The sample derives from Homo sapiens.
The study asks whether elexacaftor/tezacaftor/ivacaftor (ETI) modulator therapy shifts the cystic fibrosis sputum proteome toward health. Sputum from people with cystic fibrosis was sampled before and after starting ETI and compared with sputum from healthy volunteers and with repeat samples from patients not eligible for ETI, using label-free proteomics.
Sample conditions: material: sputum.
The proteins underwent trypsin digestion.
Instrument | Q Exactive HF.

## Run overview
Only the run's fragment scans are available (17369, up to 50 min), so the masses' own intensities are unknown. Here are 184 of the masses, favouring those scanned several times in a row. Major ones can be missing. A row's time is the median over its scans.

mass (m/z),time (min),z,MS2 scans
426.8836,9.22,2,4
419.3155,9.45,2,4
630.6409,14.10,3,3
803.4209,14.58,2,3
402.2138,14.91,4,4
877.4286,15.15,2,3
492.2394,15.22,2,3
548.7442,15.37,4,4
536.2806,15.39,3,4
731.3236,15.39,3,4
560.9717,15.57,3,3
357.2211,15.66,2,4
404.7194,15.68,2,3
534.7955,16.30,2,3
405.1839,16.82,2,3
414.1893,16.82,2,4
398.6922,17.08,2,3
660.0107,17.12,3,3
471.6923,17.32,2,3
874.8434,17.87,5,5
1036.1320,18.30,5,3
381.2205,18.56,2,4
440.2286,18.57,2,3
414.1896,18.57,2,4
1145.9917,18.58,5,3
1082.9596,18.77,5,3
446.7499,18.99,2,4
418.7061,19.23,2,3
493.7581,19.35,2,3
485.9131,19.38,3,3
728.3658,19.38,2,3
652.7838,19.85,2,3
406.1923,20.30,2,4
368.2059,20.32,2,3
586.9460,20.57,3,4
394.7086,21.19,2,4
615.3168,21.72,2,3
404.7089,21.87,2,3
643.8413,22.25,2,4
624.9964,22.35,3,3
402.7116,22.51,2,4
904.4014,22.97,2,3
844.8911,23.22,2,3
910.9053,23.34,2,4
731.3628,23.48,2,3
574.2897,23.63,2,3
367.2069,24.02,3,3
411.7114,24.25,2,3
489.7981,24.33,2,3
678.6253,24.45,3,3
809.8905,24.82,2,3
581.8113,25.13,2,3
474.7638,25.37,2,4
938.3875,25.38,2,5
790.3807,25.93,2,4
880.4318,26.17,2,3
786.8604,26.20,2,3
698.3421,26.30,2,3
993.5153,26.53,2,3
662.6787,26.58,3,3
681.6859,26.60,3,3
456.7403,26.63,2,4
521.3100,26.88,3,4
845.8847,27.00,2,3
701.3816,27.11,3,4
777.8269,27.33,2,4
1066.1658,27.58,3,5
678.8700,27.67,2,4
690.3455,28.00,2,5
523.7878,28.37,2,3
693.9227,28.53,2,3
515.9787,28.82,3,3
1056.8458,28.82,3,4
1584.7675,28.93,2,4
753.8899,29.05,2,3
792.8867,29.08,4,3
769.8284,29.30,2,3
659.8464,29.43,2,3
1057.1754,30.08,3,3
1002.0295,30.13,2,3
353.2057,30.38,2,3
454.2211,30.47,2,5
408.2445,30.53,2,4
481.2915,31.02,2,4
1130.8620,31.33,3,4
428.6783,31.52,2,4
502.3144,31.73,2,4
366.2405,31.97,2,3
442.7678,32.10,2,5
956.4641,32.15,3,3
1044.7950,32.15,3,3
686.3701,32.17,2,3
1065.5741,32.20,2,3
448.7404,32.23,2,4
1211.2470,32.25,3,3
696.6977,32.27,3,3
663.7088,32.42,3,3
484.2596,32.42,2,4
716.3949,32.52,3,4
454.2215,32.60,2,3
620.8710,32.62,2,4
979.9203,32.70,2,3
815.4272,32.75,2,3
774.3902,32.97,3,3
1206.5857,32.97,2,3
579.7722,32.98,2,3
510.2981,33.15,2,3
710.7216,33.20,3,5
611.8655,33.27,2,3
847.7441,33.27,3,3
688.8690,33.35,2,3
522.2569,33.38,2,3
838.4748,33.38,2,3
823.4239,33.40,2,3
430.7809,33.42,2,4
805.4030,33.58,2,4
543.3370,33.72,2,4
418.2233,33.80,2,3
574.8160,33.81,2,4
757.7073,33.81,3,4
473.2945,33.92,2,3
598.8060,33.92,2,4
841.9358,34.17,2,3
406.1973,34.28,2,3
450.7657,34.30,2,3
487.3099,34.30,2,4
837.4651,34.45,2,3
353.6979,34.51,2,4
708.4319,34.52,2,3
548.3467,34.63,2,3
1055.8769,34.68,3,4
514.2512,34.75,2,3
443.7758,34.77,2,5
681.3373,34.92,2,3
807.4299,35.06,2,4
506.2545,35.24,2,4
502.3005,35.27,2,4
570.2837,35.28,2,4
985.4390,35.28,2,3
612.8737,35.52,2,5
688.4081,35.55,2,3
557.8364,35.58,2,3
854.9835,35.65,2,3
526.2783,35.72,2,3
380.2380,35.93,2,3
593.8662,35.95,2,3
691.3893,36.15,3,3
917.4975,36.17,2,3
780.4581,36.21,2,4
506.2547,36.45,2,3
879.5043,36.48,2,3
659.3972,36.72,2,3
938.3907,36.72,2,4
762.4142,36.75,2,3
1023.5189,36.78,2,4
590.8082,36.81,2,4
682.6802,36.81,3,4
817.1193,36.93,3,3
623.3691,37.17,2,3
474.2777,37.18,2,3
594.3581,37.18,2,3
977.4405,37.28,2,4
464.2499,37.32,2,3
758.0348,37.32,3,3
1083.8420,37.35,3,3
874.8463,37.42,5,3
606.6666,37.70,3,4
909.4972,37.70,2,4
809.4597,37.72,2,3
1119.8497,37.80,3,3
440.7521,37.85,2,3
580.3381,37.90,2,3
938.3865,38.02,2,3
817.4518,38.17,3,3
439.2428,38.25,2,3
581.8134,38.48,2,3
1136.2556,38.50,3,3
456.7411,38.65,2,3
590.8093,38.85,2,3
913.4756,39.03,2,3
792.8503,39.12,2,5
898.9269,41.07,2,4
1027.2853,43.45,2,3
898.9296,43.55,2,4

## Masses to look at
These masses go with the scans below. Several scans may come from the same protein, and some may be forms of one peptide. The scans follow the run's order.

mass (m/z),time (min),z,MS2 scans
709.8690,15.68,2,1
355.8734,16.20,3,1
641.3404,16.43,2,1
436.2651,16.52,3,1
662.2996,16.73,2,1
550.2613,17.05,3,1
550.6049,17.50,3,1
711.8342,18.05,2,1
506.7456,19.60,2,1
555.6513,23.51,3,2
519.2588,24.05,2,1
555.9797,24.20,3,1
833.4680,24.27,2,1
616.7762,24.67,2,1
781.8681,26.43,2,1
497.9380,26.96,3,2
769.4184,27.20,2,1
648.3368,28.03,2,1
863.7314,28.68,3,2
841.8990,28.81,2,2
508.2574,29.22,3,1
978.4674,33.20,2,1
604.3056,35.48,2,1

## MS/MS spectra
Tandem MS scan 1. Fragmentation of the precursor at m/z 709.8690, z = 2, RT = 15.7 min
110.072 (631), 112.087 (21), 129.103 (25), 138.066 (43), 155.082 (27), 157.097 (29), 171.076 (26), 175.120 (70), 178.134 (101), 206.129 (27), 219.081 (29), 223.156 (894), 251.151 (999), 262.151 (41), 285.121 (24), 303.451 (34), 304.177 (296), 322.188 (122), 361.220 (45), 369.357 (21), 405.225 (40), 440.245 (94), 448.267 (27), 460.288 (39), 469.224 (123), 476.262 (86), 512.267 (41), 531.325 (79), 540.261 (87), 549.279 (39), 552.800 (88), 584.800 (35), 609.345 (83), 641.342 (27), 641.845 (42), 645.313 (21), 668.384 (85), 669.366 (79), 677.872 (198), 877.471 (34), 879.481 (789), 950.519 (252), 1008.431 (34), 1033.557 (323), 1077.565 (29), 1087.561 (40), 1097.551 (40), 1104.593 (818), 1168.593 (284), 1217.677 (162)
Best candidate: HLAM(ox)APNHAVVSR - secure, 99%
Protein: Lactotransferrin (LTF, P02788)
Peak labels: imm(H) = 110.072; imm(R-NH3) = 112.087; y1 = 175.120; internal AM(ox) = 219.081; a2 = 223.156; b2 = 251.151; y2 = 262.151; b3-H2O = 304.177; b3 = 322.188; y3 = 361.220; b4-CH4SO = 405.225; y8++ = 440.245; y4 = 460.288; b4 = 469.224; b5-CH4SO = 476.262; a5 = 512.267; y5 = 531.325; b5 = 540.261; y10++ = 549.279; y11-CH4SO++ = 552.800; y11++ = 584.800; y12-CH4SO++ = 609.345; y12++ = 641.342; y6 = 668.384; p-CH4SO++ = 677.872; y8 = 879.481; y9 = 950.519; y10-CH4SO = 1033.557; y10 = 1097.551; y11-CH4SO = 1104.593; y11 = 1168.593; y12-CH4SO = 1217.677

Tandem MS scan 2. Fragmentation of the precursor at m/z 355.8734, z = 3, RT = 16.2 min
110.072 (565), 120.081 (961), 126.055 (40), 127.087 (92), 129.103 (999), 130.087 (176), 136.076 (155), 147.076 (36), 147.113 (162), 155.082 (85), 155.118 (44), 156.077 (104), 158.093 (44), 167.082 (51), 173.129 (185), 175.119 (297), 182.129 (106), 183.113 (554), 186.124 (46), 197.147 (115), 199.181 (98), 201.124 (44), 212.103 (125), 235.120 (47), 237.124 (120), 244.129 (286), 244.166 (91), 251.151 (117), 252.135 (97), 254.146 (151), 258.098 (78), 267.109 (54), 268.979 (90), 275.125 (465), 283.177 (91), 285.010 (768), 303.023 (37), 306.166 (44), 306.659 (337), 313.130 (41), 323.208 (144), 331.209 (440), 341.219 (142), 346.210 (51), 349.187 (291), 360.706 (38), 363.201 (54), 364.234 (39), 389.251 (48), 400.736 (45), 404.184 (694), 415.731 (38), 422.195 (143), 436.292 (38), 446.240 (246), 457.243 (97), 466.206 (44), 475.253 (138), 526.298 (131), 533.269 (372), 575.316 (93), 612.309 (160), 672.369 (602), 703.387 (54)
Best candidate: QVLLHQ(deam)QAK - secure, 98%
Protein: Lactotransferrin (LTF, P02788)
Peak labels: imm(H) = 110.072; y1-H2O = 129.103; y1-NH3 = 130.087; y1 = 147.113; y2-NH3 = 201.124; y5++ = 306.659; b3-H2O = 323.208; b3 = 341.219; y3 = 346.210; b6++ = 360.706; y6++ = 363.201; b7-H2O++ = 415.731; b4-H2O = 436.292; y4-H2O = 457.243; y4 = 475.253; y5 = 612.309

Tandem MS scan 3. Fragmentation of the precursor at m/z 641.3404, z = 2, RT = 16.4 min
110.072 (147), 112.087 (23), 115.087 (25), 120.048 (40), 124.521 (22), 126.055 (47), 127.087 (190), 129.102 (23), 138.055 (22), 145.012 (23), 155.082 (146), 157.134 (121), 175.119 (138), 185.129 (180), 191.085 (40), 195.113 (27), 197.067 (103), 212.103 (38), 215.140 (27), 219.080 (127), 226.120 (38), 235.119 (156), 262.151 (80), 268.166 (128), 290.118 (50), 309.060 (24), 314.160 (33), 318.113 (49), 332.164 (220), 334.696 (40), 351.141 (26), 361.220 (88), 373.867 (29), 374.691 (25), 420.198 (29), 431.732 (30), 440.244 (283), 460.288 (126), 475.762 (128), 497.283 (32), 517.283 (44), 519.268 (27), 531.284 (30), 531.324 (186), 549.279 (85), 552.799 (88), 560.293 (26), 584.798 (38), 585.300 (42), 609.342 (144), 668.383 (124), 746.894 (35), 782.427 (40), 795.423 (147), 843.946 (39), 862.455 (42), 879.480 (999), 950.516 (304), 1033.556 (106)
Compared with scan 1, this peptide measures about 137.06 Da lighter. The peaks in common include that scan's y4, y5, y6, y8, y8++, y9, y10++ and y11++. Shifted by that mass: that scan's b3 to 185.129 (b2 here), b4 to 332.164 (b3 here).
Best candidate: LAM(ox)APNHAVVSR - secure, 99%
Protein: Lactotransferrin (LTF, P02788)
Peak labels: imm(H) = 110.072; imm(R-NH3) = 112.087; a2 = 157.134; y1 = 175.119; b2 = 185.129; internal AM(ox)-CO = 191.085; internal PN = 212.103; internal AM(ox) = 219.080; y2 = 262.151; b3-CH4SO = 268.166; internal AM(ox)A = 290.118; b3 = 332.164; y6++ = 334.696; y3 = 361.220; internal APNH = 420.198; y8-NH3++ = 431.732; y8++ = 440.244; y4 = 460.288; y9++ = 475.762; y10-CH4SO++ = 517.283; internal PNHAV = 519.268; y5 = 531.324; y10++ = 549.279; y11-CH4SO++ = 552.799; y11++ = 584.798; y11++ isotope = 585.300; p-CH4SO++ = 609.342; y6 = 668.383; y7 = 782.427; y8-NH3 = 862.455; y8 = 879.480; y9 = 950.516; y10-CH4SO = 1033.556

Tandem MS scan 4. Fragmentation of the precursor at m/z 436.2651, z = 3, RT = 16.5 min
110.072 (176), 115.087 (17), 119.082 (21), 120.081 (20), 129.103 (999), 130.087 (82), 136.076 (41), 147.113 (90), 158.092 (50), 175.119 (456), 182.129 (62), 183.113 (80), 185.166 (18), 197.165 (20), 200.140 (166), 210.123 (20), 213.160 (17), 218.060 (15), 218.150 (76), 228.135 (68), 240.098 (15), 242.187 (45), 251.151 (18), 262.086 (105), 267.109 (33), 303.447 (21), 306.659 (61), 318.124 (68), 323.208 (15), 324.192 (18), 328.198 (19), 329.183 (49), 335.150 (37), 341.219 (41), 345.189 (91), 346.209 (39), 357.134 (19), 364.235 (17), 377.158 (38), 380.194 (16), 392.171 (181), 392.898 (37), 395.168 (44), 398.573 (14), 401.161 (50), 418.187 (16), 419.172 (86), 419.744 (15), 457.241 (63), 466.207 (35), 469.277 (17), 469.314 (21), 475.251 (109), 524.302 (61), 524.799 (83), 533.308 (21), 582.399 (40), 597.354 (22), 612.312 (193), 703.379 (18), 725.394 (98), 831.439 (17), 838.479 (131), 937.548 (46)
Relative to scan 2, the neutral mass is about 241.18 Da heavier. Recurring here: scan 2's y1, y3, y4, y5 and y5++. Shifted by that mass: scan 2's b3 to 582.399 (b5 here).
Best candidate: LKQVLLHQ(deam)QAK - secure, 98%
Protein: Lactotransferrin (LTF, P02788)
Peak labels: imm(H) = 110.072; y1-H2O = 129.103; y1-NH3 = 130.087; y1 = 147.113; y2-H2O = 200.140; y2 = 218.150; b2 = 242.187; y5++ = 306.659; y3-H2O = 328.198; y3-NH3 = 329.183; internal QVL = 341.219; y3 = 346.209; internal LLH = 364.235; internal LHQ(deam) = 380.194; internal HQ(deam)Q = 395.168; y10+++ = 398.573; y7++ = 419.744; y4-H2O = 457.241; internal HQ(deam)QA = 466.207; y8++ = 469.277; b4 = 469.314; y4 = 475.251; y9-NH3++ = 524.799; y9++ = 533.308; b5 = 582.399; y10++ = 597.354; y5 = 612.312; y6 = 725.394; y7 = 838.479; y8 = 937.548

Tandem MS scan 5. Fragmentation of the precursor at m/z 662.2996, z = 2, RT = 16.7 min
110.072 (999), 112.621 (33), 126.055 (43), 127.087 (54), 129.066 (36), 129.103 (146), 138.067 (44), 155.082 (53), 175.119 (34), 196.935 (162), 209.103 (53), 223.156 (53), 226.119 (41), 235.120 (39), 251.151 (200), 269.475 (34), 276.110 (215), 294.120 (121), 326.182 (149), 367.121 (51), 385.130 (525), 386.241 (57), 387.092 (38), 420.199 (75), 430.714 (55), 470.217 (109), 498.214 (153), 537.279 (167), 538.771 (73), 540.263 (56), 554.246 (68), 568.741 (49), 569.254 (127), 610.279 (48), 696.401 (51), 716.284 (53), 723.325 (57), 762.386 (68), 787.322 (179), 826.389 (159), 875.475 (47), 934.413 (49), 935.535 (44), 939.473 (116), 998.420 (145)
Best candidate: SC(cam)HLAM(ox)APNHAV - secure, 99%
Protein: Lactotransferrin (LTF, P02788)
Peak labels: imm(H) = 110.072; internal HA = 209.103; internal HL-CO = 223.156; internal HL = 251.151; y3 = 326.182; b3-H2O = 367.121; b3 = 385.130; internal APNH = 420.199; a4 = 470.217; b4 = 498.214; y5 = 537.279; y10++ = 538.771; b5 = 569.254; b6 = 716.284; b7-CH4SO = 723.325; y8-CH4SO = 762.386; b7 = 787.322; y8 = 826.389; y9-CH4SO = 875.475; y9 = 939.473; b9 = 998.420

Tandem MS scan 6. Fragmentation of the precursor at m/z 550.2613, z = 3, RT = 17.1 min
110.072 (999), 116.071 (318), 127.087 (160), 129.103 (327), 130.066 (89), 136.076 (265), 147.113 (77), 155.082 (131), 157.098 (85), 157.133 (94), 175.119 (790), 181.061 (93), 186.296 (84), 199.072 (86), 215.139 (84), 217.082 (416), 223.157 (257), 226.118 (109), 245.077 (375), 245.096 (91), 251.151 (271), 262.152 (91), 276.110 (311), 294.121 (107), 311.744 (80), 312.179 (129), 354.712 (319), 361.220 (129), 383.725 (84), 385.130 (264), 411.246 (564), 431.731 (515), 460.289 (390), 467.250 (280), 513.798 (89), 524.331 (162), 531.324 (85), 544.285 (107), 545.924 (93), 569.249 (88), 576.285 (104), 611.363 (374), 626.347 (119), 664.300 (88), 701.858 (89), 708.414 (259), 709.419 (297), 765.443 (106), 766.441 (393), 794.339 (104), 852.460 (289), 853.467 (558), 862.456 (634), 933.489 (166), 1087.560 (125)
Against scan 1, the neutral mass is about 230.04 Da heavier. Shared peaks include scan 1's y1, y2, y3, y4 and y5.
Best candidate: SC(cam)HLAM(ox)APN(-nh3)HAVVSR - favoured, 70%
Protein: Lactotransferrin (LTF, P02788), if the peptide is right
Peak labels: imm(H) = 110.072; y1 = 175.119; y2 = 262.152; y3 = 361.220; b3 = 385.130; y8++ = 431.731; y4 = 460.289; y9++ = 467.250; y5 = 531.324; y11-CH4SO++ = 544.285; b5 = 569.249; y11++ = 576.285; y8 = 862.456; y9 = 933.489; y11-CH4SO = 1087.560

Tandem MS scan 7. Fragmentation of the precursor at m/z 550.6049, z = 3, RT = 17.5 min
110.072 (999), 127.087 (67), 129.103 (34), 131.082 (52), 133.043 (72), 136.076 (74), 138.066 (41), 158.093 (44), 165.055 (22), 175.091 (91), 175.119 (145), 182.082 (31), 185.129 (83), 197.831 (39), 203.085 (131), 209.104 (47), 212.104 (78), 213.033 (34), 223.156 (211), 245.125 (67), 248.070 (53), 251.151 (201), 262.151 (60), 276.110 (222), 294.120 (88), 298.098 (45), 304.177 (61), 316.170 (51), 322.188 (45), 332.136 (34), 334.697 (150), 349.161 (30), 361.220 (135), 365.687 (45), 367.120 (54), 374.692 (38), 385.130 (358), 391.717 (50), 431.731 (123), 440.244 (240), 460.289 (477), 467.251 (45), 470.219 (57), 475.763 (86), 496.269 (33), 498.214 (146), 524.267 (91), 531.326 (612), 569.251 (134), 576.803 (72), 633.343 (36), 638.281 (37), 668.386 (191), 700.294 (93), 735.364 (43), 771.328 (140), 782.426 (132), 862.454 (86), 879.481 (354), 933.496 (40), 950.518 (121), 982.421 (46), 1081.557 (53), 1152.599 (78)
Against scan 1, this peptide measures about 231.07 Da heavier. Shared peaks include scan 1's y2, y3, y4, y5, y6, y8, y8++ and y9. Moved by the same mass: that scan's b4 to 700.294 (b6 here), b5 to 771.328 (b7 here).
Best candidate: SC(cam)HLAMAPNHAVVSR - secure, 99%
Protein: Lactotransferrin (LTF, P02788)
Peak labels: imm(H) = 110.072; imm(C(cam)) = 133.043; y1-NH3 = 158.093; internal AM-CO = 175.091; y1 = 175.119; internal LA = 185.129; internal AM = 203.085; internal HA = 209.104; internal PN = 212.104; internal HL-CO = 223.156; y2-NH3 = 245.125; b2 = 248.070; internal HL = 251.151; y2 = 262.151; internal C(cam)H = 298.098; internal LAM = 316.170; internal HLA = 322.188; y6++ = 334.697; internal PNH = 349.161; y3 = 361.220; b3-H2O = 367.120; b3 = 385.130; y7++ = 391.717; y8-NH3++ = 431.731; y8++ = 440.244; y4 = 460.289; y9-NH3++ = 467.251; a4 = 470.219; y9++ = 475.763; b4 = 498.214; y5 = 531.326; b5 = 569.251; y11++ = 576.803; y12++ = 633.343; y6 = 668.386; b6 = 700.294; b7 = 771.328; y7 = 782.426; y8-NH3 = 862.454; y8 = 879.481; y9-NH3 = 933.496; y9 = 950.518; b9 = 982.421; y10 = 1081.557; y11 = 1152.599

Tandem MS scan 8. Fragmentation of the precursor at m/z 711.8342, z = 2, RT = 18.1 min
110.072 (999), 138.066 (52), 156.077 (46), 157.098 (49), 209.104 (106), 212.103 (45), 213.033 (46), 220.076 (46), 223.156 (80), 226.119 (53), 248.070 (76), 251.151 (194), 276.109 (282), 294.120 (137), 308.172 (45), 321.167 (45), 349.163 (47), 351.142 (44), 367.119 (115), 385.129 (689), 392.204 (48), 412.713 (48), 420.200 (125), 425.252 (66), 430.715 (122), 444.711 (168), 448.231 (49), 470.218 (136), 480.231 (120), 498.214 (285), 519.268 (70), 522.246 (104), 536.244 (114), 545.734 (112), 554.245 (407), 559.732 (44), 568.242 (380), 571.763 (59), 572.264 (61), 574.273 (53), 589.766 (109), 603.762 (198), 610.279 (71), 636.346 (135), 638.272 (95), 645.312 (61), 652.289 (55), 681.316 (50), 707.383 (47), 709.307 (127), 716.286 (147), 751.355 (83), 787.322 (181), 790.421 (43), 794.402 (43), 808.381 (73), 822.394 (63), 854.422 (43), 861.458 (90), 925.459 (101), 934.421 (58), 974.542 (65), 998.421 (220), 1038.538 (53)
Compared with scan 5, the neutral mass is about 99.07 Da heavier. Recurring here: that scan's b3, b4, b6, b7 and b9. Shifted by that mass: scan 5's y3 to 425.252 (y4 here), y5 to 636.346 (y6 here), y8 to 925.459 (y9 here), y9 to 1038.538 (y10 here).
Best candidate: SC(cam)HLAM(ox)APNHAVV - secure, 99%
Protein: Lactotransferrin (LTF, P02788)
Peak labels: imm(H) = 110.072; internal HA = 209.104; internal PN = 212.103; a2 = 220.076; internal HL-CO = 223.156; b2 = 248.070; internal HL = 251.151; internal HAV = 308.172; internal PNH = 349.163; b3-H2O = 367.119; b3 = 385.129; internal APNH = 420.200; y4 = 425.252; a4 = 470.218; b4 = 498.214; internal PNHAV = 519.268; b10-NH3++ = 559.732; b10++ = 568.242; b11++ = 603.762; y6 = 636.346; b6-CH4SO = 652.289; y7 = 707.383; b6 = 716.286; b7 = 787.322; y8-CH4SO = 790.421; y8 = 854.422; y9-CH4SO = 861.458; y9 = 925.459; b9-CH4SO = 934.421; y10-CH4SO = 974.542; b9 = 998.421; y10 = 1038.538

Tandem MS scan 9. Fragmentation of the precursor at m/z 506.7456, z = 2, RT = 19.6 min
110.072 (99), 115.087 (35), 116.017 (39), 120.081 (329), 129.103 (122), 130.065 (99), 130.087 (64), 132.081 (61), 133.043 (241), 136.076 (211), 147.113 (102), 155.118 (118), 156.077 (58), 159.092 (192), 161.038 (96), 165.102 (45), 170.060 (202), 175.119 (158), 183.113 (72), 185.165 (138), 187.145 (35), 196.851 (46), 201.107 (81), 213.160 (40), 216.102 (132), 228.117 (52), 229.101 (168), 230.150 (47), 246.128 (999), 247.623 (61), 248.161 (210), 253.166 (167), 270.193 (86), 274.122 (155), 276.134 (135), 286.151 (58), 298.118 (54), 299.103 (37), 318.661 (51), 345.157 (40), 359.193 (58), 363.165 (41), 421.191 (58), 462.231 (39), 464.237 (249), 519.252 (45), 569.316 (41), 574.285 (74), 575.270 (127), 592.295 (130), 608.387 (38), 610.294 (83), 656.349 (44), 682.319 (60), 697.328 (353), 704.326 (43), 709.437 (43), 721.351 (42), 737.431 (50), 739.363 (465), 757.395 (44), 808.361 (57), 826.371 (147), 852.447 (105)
Best candidate: C(cam)LFQSETK - probable, 90%
Protein: Lactotransferrin (LTF, P02788)
Peak labels: imm(F) = 120.081; y1-H2O = 129.103; y1-NH3 = 130.087; a1 = 133.043; y1 = 147.113; y2-H2O = 230.150; a2 = 246.128; y2 = 248.161; b2 = 274.122; internal FQ = 276.134; internal FQS-H2O = 345.157; y3-H2O = 359.193; internal FQS = 363.165; b3 = 421.191; y4 = 464.237; y5-H2O = 574.285; y5-NH3 = 575.270; y5 = 592.295; y6-H2O = 721.351; y6 = 739.363; y7 = 852.447

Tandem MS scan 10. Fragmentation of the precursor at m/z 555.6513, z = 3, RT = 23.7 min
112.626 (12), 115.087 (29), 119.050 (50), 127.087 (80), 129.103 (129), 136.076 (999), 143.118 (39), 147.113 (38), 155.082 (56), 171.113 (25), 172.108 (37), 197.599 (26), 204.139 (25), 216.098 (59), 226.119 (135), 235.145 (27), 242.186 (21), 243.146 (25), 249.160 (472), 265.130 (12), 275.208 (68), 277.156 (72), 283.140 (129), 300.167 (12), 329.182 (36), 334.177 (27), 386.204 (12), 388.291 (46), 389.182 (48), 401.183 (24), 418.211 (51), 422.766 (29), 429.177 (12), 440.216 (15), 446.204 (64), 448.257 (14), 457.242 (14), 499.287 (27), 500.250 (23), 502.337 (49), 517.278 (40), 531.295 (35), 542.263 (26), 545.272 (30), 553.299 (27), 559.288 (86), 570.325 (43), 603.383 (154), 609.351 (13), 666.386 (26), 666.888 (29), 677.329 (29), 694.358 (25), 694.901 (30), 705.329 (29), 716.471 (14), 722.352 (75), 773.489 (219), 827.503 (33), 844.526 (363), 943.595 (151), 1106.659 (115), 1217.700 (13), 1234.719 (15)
Best candidate: YLGPQYVAGITNLKK - secure, 99%
Protein: Lactotransferrin (LTF, P02788)
Peak labels: internal GP-CO = 127.087; y1-H2O = 129.103; imm(Y) = 136.076; internal LG-CO = 143.118; y1 = 147.113; internal GP = 155.082; internal LG = 171.113; internal TN = 216.098; internal PQ = 226.119; internal LK = 242.186; a2 = 249.160; y2 = 275.208; b2 = 277.156; internal GPQ = 283.140; internal ITN = 329.182; b3 = 334.177; internal GITN = 386.204; y3 = 388.291; internal PQY = 389.182; y8++ = 422.766; internal GPQY = 446.204; y4 = 502.337; a5 = 531.295; b5-NH3 = 542.263; b5 = 559.288; y5 = 603.383; y11-NH3++ = 609.351; y12++ = 666.386; y12++ isotope = 666.888; a6 = 694.358; y13++ = 694.901; b6-NH3 = 705.329; y6 = 716.471; b6 = 722.352; y7 = 773.489; y8-NH3 = 827.503; y8 = 844.526; y9 = 943.595; y10 = 1106.659; y11-NH3 = 1217.700; y11 = 1234.719

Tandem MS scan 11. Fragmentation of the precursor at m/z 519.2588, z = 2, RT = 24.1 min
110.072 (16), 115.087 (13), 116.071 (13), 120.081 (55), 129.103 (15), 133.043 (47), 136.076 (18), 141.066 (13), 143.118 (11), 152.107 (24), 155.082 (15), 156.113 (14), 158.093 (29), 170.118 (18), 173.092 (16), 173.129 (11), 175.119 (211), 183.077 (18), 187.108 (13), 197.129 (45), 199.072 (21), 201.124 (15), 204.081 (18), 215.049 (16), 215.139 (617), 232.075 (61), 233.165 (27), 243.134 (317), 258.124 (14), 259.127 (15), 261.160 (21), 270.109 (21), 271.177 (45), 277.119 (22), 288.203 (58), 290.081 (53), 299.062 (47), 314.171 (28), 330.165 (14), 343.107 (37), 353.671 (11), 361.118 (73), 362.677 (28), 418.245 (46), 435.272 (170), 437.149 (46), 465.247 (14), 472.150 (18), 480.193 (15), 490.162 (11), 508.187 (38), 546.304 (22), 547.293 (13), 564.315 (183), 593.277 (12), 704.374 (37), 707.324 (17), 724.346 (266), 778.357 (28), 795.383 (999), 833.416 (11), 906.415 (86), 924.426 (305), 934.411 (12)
Best candidate: LEAC(cam)EFLR - secure, 99%
Protein: Lactotransferrin (LTF, P02788)
Peak labels: imm(F) = 120.081; imm(C(cam)) = 133.043; y1-NH3 = 158.093; y1 = 175.119; internal AC(cam)-CO = 204.081; a2 = 215.139; internal AC(cam) = 232.075; internal FL-CO = 233.165; b2 = 243.134; internal FL = 261.160; y2-NH3 = 271.177; internal EF = 277.119; y2 = 288.203; internal C(cam)E = 290.081; b3 = 314.171; internal EAC(cam)-H2O = 343.107; y5-H2O++ = 353.671; internal EAC(cam) = 361.118; y5++ = 362.677; y3-NH3 = 418.245; y3 = 435.272; internal C(cam)EF = 437.149; internal EAC(cam)E = 490.162; internal AC(cam)EF = 508.187; y4-H2O = 546.304; y4-NH3 = 547.293; y4 = 564.315; y5-NH3 = 707.324; y5 = 724.346; y6-NH3 = 778.357; y6 = 795.383; y7-H2O = 906.415; y7 = 924.426

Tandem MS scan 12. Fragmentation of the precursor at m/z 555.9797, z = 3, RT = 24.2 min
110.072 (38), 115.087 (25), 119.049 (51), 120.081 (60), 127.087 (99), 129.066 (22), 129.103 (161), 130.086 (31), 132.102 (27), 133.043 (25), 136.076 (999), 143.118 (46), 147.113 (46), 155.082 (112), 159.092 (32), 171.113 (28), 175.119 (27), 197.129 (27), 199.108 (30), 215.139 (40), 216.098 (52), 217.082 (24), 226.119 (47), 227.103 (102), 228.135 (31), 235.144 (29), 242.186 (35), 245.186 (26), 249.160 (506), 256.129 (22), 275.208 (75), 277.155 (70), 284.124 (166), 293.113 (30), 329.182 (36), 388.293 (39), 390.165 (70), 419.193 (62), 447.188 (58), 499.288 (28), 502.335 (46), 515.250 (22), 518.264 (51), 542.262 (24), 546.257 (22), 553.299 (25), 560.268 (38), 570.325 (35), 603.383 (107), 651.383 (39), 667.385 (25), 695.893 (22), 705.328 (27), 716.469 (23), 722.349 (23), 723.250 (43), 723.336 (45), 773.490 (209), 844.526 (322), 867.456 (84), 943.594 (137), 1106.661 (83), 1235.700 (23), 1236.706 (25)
Against scan 10, the neutral mass is about 0.99 Da heavier. Recurring here: scan 10's y3, y4, y5, y6, y7, y8, y9 and y10. Moved by the same mass: that scan's b5 to 560.268, b6 to 723.336, y11 to 1235.700.
Best candidate: YLGPQ(deam)YVAGITNLKK - secure, 98%
Protein: Lactotransferrin (LTF, P02788)
Peak labels: internal GP-CO = 127.087; internal AG = 129.066; y1-H2O = 129.103; y1-NH3 = 130.086; imm(Y) = 136.076; internal LG-CO = 143.118; y1 = 147.113; internal GP = 155.082; internal LG = 171.113; internal IT-H2O = 197.129; internal PQ(deam)-CO = 199.108; internal IT = 215.139; internal TN = 216.098; internal PQ(deam) = 227.103; internal NL = 228.135; internal LK = 242.186; a2 = 249.160; y2 = 275.208; b2 = 277.155; internal GPQ(deam) = 284.124; internal Q(deam)Y = 293.113; internal ITN = 329.182; y3 = 388.293; internal PQ(deam)Y = 390.165; internal GPQ(deam)Y = 447.188; y4 = 502.335; b5-H2O = 542.262; b5 = 560.268; y5 = 603.383; b6-H2O = 705.328; y6 = 716.469; b6 = 723.336; y7 = 773.490; y8 = 844.526; y9 = 943.594; y10 = 1106.661; y11 = 1235.700; y11 isotope = 1236.706

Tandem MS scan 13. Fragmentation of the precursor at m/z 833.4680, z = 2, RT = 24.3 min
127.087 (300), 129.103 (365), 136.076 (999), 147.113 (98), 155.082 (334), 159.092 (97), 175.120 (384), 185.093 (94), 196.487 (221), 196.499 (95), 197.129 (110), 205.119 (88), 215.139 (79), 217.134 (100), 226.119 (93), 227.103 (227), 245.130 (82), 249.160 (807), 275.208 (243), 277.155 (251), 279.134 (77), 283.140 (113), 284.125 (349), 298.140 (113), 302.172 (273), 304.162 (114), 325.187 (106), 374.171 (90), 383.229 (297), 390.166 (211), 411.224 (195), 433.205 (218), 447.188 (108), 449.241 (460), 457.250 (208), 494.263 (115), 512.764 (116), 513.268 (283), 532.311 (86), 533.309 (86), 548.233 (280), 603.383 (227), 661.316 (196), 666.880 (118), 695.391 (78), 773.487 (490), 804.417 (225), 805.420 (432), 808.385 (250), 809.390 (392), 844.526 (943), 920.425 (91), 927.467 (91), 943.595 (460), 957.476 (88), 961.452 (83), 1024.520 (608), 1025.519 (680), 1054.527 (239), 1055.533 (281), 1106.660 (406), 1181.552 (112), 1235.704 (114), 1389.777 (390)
The same neutral mass as scan 12, at another charge and at about the same time. The peaks in common include that scan's y1, y2, y5, y7, y8, y9, y10 and y11.
Best candidate: YLGPQ(deam)YVAGITNLKK - secure, 99%
Protein: Lactotransferrin (LTF, P02788)
Peak labels: y1-H2O = 129.103; imm(Y) = 136.076; y1 = 147.113; a2 = 249.160; y2 = 275.208; b2 = 277.155; internal GPQ(deam) = 284.125; internal PQ(deam)Y = 390.166; internal GPQ(deam)Y = 447.188; y5 = 603.383; y12++ = 666.880; y13++ = 695.391; y7 = 773.487; y8 = 844.526; y9 = 943.595; y10 = 1106.660; y11 = 1235.704; y13 = 1389.777

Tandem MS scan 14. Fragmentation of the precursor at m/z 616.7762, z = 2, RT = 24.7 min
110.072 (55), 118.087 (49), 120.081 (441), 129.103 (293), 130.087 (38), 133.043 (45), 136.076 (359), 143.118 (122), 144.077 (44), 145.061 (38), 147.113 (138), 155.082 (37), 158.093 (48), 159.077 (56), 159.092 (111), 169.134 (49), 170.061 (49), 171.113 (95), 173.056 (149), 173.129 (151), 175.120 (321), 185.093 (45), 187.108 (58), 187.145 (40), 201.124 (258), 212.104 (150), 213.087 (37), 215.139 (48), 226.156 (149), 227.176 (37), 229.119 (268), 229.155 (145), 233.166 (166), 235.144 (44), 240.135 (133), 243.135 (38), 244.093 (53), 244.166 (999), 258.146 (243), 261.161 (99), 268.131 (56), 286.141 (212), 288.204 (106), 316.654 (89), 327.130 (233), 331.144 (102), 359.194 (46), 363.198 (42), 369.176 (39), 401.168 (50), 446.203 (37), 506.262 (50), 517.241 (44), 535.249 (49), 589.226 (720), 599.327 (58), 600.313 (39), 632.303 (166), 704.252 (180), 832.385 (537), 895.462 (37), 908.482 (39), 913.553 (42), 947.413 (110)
Best candidate: DGLDPNDFDPK - secure, 99%
Protein: Nucleobindin-2 (NUCB2, P80303)
Peak labels: imm(F) = 120.081; y1-H2O = 129.103; y1-NH3 = 130.087; a2 = 145.061; y1 = 147.113; b2 = 173.056; y2-H2O = 226.156; y2 = 244.166; a3 = 258.146; b3-H2O = 268.131; b3 = 286.141; internal DPN = 327.130; y3 = 359.194; b4 = 401.168; y4 = 506.262; internal PNDFD = 589.226; y7 = 832.385; y8 = 947.413

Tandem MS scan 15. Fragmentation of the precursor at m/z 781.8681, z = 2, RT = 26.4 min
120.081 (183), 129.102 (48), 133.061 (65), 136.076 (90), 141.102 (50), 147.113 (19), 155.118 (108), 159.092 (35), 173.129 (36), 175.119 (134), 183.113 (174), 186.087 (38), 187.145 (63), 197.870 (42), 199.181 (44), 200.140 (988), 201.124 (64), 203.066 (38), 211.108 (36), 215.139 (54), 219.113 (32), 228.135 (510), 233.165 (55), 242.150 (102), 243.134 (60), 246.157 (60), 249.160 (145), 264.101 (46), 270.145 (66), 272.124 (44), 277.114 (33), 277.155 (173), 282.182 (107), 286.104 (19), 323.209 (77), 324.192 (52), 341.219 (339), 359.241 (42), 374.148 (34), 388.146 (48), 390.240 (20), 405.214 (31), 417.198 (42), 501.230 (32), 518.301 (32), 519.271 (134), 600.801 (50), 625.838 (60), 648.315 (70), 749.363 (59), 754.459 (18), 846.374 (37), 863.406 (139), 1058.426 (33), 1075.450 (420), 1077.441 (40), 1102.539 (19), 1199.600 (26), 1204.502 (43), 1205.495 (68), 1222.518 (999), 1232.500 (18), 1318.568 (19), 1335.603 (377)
Best candidate: NLLFN(-nh3)DNTEC(cam)LAR - favoured, 70%
Protein: Lactotransferrin (LTF, P02788), if the peptide is right
Peak labels: imm(F) = 120.081; y1 = 175.119; a2 = 200.140; b2-NH3 = 211.108; b2 = 228.135; y2 = 246.157; b3-H2O = 323.209; b3-NH3 = 324.192; b3 = 341.219; y3 = 359.241; y4 = 519.271; y5 = 648.315; y6 = 749.363; y7-NH3 = 846.374; y7 = 863.406; y9-NH3 = 1058.426; y9 = 1075.450; b10 = 1204.502; y10-NH3 = 1205.495; y10 = 1222.518; y11-NH3 = 1318.568; y11 = 1335.603

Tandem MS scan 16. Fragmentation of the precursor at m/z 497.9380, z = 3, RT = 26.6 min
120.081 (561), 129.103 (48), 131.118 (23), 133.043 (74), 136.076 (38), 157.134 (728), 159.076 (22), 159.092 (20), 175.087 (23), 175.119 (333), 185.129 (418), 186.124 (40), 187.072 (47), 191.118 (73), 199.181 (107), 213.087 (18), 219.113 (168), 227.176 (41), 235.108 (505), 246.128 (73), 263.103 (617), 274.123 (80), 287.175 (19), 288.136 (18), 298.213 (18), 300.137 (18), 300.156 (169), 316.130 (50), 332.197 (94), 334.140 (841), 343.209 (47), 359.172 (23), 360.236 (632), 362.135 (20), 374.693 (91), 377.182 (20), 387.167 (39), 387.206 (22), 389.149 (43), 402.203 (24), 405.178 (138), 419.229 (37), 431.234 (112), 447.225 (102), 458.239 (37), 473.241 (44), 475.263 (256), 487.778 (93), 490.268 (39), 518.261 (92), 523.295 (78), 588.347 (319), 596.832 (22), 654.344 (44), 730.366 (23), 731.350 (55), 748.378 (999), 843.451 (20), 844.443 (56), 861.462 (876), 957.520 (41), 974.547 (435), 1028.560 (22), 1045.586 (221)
Best candidate: LADFALLC(cam)LDGKR - secure, 99%
Protein: Lactotransferrin (LTF, P02788)
Peak labels: imm(F) = 120.081; imm(C(cam)) = 133.043; a2 = 157.134; internal AD-CO = 159.076; y1 = 175.119; b2 = 185.129; internal GK = 186.124; internal AD = 187.072; internal FA-CO = 191.118; internal LL-CO = 199.181; internal FA = 219.113; internal LL = 227.176; internal DF-CO = 235.108; internal LC(cam)-CO = 246.128; internal DF = 263.103; internal LC(cam) = 274.123; internal ALL = 298.213; b3 = 300.156; internal FAL = 332.197; internal ADF = 334.140; y3-NH3 = 343.209; y3 = 360.236; y6++ = 374.693; internal LLC(cam) = 387.206; internal C(cam)LD = 389.149; internal ADFA = 405.178; a4 = 419.229; y7++ = 431.234; b4 = 447.225; y4-NH3 = 458.239; y4 = 475.263; y8++ = 487.778; a5 = 490.268; b5 = 518.261; y9++ = 523.295; y5 = 588.347; y10++ = 596.832; y11++ = 654.344; y6-H2O = 730.366; y6-NH3 = 731.350; y6 = 748.378; y7-H2O = 843.451; y7-NH3 = 844.443; y7 = 861.462; y8-NH3 = 957.520; y8 = 974.547; y9-NH3 = 1028.560; y9 = 1045.586

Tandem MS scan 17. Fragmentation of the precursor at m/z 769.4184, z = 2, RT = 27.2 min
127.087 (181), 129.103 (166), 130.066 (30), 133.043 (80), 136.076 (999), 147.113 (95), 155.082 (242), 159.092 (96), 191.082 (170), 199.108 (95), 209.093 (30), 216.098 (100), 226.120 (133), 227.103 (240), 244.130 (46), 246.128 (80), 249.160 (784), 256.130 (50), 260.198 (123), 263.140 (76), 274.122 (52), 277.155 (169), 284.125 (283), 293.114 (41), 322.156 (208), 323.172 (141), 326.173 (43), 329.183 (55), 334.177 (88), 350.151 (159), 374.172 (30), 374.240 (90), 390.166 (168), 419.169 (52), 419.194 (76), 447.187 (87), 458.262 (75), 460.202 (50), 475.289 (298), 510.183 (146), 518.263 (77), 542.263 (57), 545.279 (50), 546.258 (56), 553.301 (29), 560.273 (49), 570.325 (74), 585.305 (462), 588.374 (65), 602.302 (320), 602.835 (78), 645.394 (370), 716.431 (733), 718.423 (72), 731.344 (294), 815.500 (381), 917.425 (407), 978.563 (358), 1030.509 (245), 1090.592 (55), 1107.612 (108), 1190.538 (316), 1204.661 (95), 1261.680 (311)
Compared with scan 12, the neutral mass is about 128.10 Da lighter. Recurring here: that scan's b2, b5 and y1. Shifted by that mass: scan 12's y3 to 260.198 (y2 here), y4 to 374.240 (y3 here), y5 to 475.289 (y4 here), y6 to 588.374 (y5 here), y7 to 645.394 (y6 here).
Best candidate: YLGPQ(deam)YVAGITNLK - secure, 99%
Protein: Lactotransferrin (LTF, P02788)
Peak labels: internal GP-CO = 127.087; y1-H2O = 129.103; imm(Y) = 136.076; y1 = 147.113; internal GP = 155.082; internal PQ(deam)-CO = 199.108; internal TN = 216.098; internal PQ(deam) = 227.103; a2 = 249.160; y2 = 260.198; internal YV = 263.140; b2 = 277.155; internal GPQ(deam) = 284.125; internal Q(deam)Y = 293.114; internal ITN = 329.183; b3 = 334.177; y3 = 374.240; internal PQ(deam)Y = 390.166; internal GPQ(deam)Y = 447.187; y4-NH3 = 458.262; y4 = 475.289; b5-H2O = 542.263; b5 = 560.273; y5 = 588.374; y11++ = 602.835; y6 = 645.394; y7 = 716.431; y8 = 815.500; y9 = 978.563; y10 = 1107.612; y11 = 1204.661; y12 = 1261.680

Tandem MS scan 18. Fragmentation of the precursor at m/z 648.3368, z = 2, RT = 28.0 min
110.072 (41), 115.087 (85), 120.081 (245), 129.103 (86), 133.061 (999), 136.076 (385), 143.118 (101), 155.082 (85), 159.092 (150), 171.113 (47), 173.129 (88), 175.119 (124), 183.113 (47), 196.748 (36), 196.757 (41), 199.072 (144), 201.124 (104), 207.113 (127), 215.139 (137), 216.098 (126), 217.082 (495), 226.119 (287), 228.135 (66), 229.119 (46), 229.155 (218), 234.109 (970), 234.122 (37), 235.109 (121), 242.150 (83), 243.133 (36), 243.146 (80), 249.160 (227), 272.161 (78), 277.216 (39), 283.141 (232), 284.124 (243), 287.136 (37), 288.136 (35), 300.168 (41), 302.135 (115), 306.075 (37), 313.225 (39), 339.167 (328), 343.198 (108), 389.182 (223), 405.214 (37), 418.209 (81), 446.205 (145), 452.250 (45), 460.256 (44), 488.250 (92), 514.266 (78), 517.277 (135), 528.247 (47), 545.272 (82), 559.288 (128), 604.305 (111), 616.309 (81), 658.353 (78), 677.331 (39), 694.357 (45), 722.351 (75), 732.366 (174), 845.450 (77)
Relative to scan 10, the neutral mass is about 369.27 Da lighter. Shared peaks include that scan's b5 and b6. Moved by the same mass: that scan's y4 to 133.061 (y1 here), y5 to 234.109 (y2 here).
Best candidate: YLGPQYVAGITN - favoured, 65%
Protein: Lactotransferrin (LTF, P02788), if the peptide is right
Peak labels: y1 = 133.061; imm(Y) = 136.076; y2-H2O = 216.098; y2-NH3 = 217.082; internal VAG = 228.135; y2 = 234.109; internal AGI = 242.150; a2 = 249.160; internal GIT = 272.161; internal GPQ = 283.141; internal AGIT = 343.198; internal PQY = 389.182; internal GPQY = 446.205; internal PQYV = 488.250; b5 = 559.288; internal PQYVAG = 616.309; a6 = 694.357; b6 = 722.351

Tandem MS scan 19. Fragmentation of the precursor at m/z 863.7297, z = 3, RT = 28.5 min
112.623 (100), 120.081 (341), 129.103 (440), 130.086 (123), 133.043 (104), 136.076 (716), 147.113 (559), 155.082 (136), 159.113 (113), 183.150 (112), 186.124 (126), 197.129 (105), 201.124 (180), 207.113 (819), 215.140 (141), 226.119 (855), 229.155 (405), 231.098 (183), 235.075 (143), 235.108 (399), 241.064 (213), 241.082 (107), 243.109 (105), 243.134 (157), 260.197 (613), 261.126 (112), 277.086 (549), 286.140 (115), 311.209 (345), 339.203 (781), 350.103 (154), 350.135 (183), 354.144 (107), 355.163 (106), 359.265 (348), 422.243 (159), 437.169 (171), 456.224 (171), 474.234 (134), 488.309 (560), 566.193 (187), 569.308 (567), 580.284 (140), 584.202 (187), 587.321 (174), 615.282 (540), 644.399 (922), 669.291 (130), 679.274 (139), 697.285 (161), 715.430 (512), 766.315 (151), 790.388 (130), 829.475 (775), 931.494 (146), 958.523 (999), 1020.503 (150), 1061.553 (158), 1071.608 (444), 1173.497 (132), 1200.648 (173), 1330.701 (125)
Best candidate: SFDSM(ox)ISTNC(cam)TEELENAGVEVLK - secure, 99%
Protein: Glutathione reductase, mitochondrial (GSR, P00390)
Peak labels: imm(F) = 120.081; y1-H2O = 129.103; y1-NH3 = 130.086; imm(C(cam)) = 133.043; y1 = 147.113; internal IS = 201.124; a2 = 207.113; internal EL-CO = 215.140; internal TE = 231.098; internal SM(ox) = 235.075; b2 = 235.108; internal NAG = 243.109; internal EL = 243.134; y2 = 260.197; internal M(ox)I = 261.126; internal GVE = 286.140; internal DSM(ox) = 350.103; b3 = 350.135; y3 = 359.265; b4 = 437.169; y4 = 488.309; b5-H2O = 566.193; b5 = 584.202; y6 = 644.399; a6 = 669.291; b6-H2O = 679.274; b6 = 697.285; y7 = 715.430; b7-H2O = 766.315; y8 = 829.475; y9 = 958.523; y10 = 1071.608; y11 = 1200.648

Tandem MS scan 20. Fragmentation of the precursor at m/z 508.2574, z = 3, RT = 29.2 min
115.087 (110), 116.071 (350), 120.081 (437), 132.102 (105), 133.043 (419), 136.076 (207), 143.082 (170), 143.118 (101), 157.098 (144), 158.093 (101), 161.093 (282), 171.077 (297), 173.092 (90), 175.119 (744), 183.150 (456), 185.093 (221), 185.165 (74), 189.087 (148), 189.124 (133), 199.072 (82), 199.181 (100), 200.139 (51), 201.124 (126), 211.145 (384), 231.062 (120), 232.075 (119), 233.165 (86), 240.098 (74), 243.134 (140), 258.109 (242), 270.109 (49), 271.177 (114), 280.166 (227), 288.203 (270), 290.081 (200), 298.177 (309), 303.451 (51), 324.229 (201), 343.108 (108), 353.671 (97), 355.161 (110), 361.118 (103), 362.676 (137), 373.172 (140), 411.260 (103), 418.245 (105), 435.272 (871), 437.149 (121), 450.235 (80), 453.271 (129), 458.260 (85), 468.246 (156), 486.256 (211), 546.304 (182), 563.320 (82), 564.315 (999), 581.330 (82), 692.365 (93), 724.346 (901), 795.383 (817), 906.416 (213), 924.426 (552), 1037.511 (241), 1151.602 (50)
Relative to scan 11, the neutral mass is about 485.25 Da heavier. Shared peaks include scan 11's y1, y2, y3, y4, y5, y5++, y6 and y7.
Best candidate: STSPLLEAC(cam)EFLR - secure, 99%
Protein: Lactotransferrin (LTF, P02788)
Peak labels: imm(F) = 120.081; imm(C(cam)) = 133.043; internal SP-CO = 157.098; y1-NH3 = 158.093; a2 = 161.093; b2-H2O = 171.077; y1 = 175.119; internal PL-CO = 183.150; internal SP = 185.093; b2 = 189.087; internal PL = 211.145; internal AC(cam) = 232.075; internal LE = 243.134; b3-H2O = 258.109; y2-NH3 = 271.177; internal SPL-H2O = 280.166; y2 = 288.203; internal C(cam)E = 290.081; internal SPL = 298.177; internal PLL = 324.229; internal EAC(cam)-H2O = 343.108; y5-H2O++ = 353.671; b4-H2O = 355.161; internal EAC(cam) = 361.118; y5++ = 362.676; b4 = 373.172; internal SPLL = 411.260; y3-NH3 = 418.245; y3 = 435.272; internal C(cam)EF = 437.149; internal PLLE = 453.271; a5 = 458.260; b5-H2O = 468.246; b5 = 486.256; y4-H2O = 546.304; y4 = 564.315; b6-H2O = 581.330; y5 = 724.346; y6 = 795.383; y7-H2O = 906.416; y7 = 924.426; y8 = 1037.511

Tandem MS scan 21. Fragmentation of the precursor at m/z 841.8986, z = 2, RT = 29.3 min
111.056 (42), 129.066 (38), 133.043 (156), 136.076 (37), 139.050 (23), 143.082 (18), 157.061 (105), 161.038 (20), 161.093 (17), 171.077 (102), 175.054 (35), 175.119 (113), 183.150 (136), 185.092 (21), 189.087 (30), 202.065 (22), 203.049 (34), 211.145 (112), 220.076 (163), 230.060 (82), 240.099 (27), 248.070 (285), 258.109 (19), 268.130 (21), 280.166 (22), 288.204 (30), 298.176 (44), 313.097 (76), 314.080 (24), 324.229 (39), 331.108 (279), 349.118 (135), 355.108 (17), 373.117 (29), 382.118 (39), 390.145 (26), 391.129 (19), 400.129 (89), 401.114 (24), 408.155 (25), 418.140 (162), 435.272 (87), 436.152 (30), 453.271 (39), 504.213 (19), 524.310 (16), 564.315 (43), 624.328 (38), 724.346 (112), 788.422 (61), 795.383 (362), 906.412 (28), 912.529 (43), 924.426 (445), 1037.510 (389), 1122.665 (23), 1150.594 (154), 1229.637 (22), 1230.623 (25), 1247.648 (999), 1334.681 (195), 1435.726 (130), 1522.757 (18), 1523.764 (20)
Compared with scan 20, the neutral mass is about 160.03 Da heavier. Recurring here: scan 20's y1, y2, y3, y4, y5, y6, y7 and y8. Moved by the same mass: scan 20's b2 to 349.118 (b3 here).
Best candidate: C(cam)STSPLLEAC(cam)EFLR - secure, 99%
Protein: Lactotransferrin (LTF, P02788)
Peak labels: a1 = 133.043; internal ST-CO = 161.093; internal ST-H2O = 171.077; y1 = 175.119; internal PL-CO = 183.150; internal SP = 185.092; internal ST = 189.087; internal PL = 211.145; a2 = 220.076; b2-H2O = 230.060; b2 = 248.070; internal SPL-H2O = 280.166; y2 = 288.204; internal SPL = 298.176; internal PLL = 324.229; b3-H2O = 331.108; b3 = 349.118; a4 = 408.155; b4-H2O = 418.140; y3 = 435.272; b4 = 436.152; internal PLLE = 453.271; internal PLLEA = 524.310; y4 = 564.315; y10++ = 624.328; y5 = 724.346; y6 = 795.383; y7-H2O = 906.412; y7 = 924.426; y8 = 1037.510; y9 = 1150.594; y10-H2O = 1229.637; y10-NH3 = 1230.623; y10 = 1247.648; y11 = 1334.681; y12 = 1435.726; y13 = 1522.757; y13 isotope = 1523.764

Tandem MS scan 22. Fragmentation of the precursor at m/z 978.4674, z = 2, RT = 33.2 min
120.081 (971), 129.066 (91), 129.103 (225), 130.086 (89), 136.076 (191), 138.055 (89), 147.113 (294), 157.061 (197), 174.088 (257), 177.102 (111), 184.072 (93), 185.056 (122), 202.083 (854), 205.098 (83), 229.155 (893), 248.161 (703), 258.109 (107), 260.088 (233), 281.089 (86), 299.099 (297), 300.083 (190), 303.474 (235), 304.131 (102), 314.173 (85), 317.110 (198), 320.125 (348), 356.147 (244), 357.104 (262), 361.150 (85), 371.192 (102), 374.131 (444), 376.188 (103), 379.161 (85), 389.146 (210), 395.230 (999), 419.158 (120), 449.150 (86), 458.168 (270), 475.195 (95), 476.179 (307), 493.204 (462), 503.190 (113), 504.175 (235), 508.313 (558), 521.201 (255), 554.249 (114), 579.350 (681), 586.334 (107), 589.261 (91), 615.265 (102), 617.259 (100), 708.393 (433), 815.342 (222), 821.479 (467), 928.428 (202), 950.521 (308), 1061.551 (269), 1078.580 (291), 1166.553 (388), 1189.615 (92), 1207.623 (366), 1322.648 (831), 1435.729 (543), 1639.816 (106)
Best candidate: NSDGFLDEQELEALFTK - secure, 99%
Protein: Nucleobindin-2 (NUCB2, P80303)
Peak labels: imm(F) = 120.081; y1-H2O = 129.103; y1-NH3 = 130.086; y1 = 147.113; a2 = 174.088; internal GF-CO = 177.102; b2-H2O = 184.072; b2-NH3 = 185.056; b2 = 202.083; internal GF = 205.098; y2 = 248.161; internal EQ = 258.109; internal SDG = 260.088; b3-H2O = 299.099; b3-NH3 = 300.083; internal LEA = 314.173; b3 = 317.110; internal DGF = 320.125; b4-NH3 = 357.104; internal QEL = 371.192; b4 = 374.131; internal FLD = 376.188; y3 = 395.230; a5 = 493.204; b5-H2O = 503.190; b5-NH3 = 504.175; y4 = 508.313; b5 = 521.201; y5 = 579.350; b6-NH3 = 617.259; y6 = 708.393; y7 = 821.479; y8 = 950.521; y9-NH3 = 1061.551; y9 = 1078.580; y10-H2O = 1189.615; y10 = 1207.623; y11 = 1322.648; y12 = 1435.729; y14 = 1639.816

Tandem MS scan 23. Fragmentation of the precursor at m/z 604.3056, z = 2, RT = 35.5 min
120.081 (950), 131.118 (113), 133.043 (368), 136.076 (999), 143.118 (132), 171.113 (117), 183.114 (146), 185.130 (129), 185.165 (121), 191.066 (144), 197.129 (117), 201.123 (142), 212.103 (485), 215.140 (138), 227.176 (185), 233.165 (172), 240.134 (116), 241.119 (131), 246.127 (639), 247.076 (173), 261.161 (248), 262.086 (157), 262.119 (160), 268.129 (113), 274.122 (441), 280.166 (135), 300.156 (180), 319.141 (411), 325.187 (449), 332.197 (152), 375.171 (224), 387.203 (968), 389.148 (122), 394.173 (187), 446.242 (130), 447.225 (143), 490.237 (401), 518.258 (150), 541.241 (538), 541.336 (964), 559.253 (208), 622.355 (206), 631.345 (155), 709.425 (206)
Relative to scan 16, the neutral mass is about 284.20 Da lighter. Recurring here: scan 16's b2, b3, b4 and b5. Moved by the same mass: scan 16's y4 to 191.066 (y2 here).
Best candidate: LADFALLC(cam)LDG - probable, 85%
Protein: Lactotransferrin (LTF, P02788)
Peak labels: imm(F) = 120.081; imm(C(cam)) = 133.043; b2 = 185.130; y2 = 191.066; b3 = 300.156; b4 = 447.225; b5 = 518.258; y5-H2O = 559.253; b6 = 631.345

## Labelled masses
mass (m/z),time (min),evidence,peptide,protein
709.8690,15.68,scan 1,HLAM(ox)APNHAVVSR,LTF
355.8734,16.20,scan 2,QVLLHQ(deam)QAK,LTF
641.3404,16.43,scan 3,LAM(ox)APNHAVVSR,LTF
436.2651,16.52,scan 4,LKQVLLHQ(deam)QAK,LTF
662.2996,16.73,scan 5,SC(cam)HLAM(ox)APNHAV,LTF
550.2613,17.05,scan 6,SC(cam)HLAM(ox)APN(-nh3)HAVVSR (uncertain),"LTF, if the peptide is right"
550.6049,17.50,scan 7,SC(cam)HLAMAPNHAVVSR,LTF
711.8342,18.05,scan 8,SC(cam)HLAM(ox)APNHAVV,LTF
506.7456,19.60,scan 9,C(cam)LFQSETK,LTF
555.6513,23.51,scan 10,YLGPQYVAGITNLKK,LTF
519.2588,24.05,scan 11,LEAC(cam)EFLR,LTF
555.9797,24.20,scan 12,YLGPQ(deam)YVAGITNLKK,LTF
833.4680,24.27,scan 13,YLGPQ(deam)YVAGITNLKK,LTF
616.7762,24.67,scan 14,DGLDPNDFDPK,NUCB2
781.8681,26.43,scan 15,NLLFN(-nh3)DNTEC(cam)LAR (uncertain),"LTF, if the peptide is right"
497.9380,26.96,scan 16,LADFALLC(cam)LDGKR,LTF
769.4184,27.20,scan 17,YLGPQ(deam)YVAGITNLK,LTF
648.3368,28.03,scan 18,YLGPQYVAGITN (uncertain),"LTF, if the peptide is right"
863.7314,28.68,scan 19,SFDSM(ox)ISTNC(cam)TEELENAGVEVLK,GSR
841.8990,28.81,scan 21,C(cam)STSPLLEAC(cam)EFLR,LTF
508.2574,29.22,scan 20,STSPLLEAC(cam)EFLR,LTF
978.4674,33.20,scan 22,NSDGFLDEQELEALFTK,NUCB2
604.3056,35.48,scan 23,LADFALLC(cam)LDG,LTF

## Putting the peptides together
- Scans 1, 2, 3, 4, 5, 7, 8, 9, 10, 11, 12, 13, 16, 17, 20, 21 and 23: 15 peptides of Lactotransferrin (LTF, P02788). These scans cover residues 587-599, 607-621, 628-638, 651-658 and 681-709 of its 710 residues. Scans 6, 15 and 18 may belong here too.
- Scans 14 and 22: 2 peptides of Nucleobindin-2 (NUCB2, P80303). These scans cover residues 237-247 and 256-272 of its 420 residues.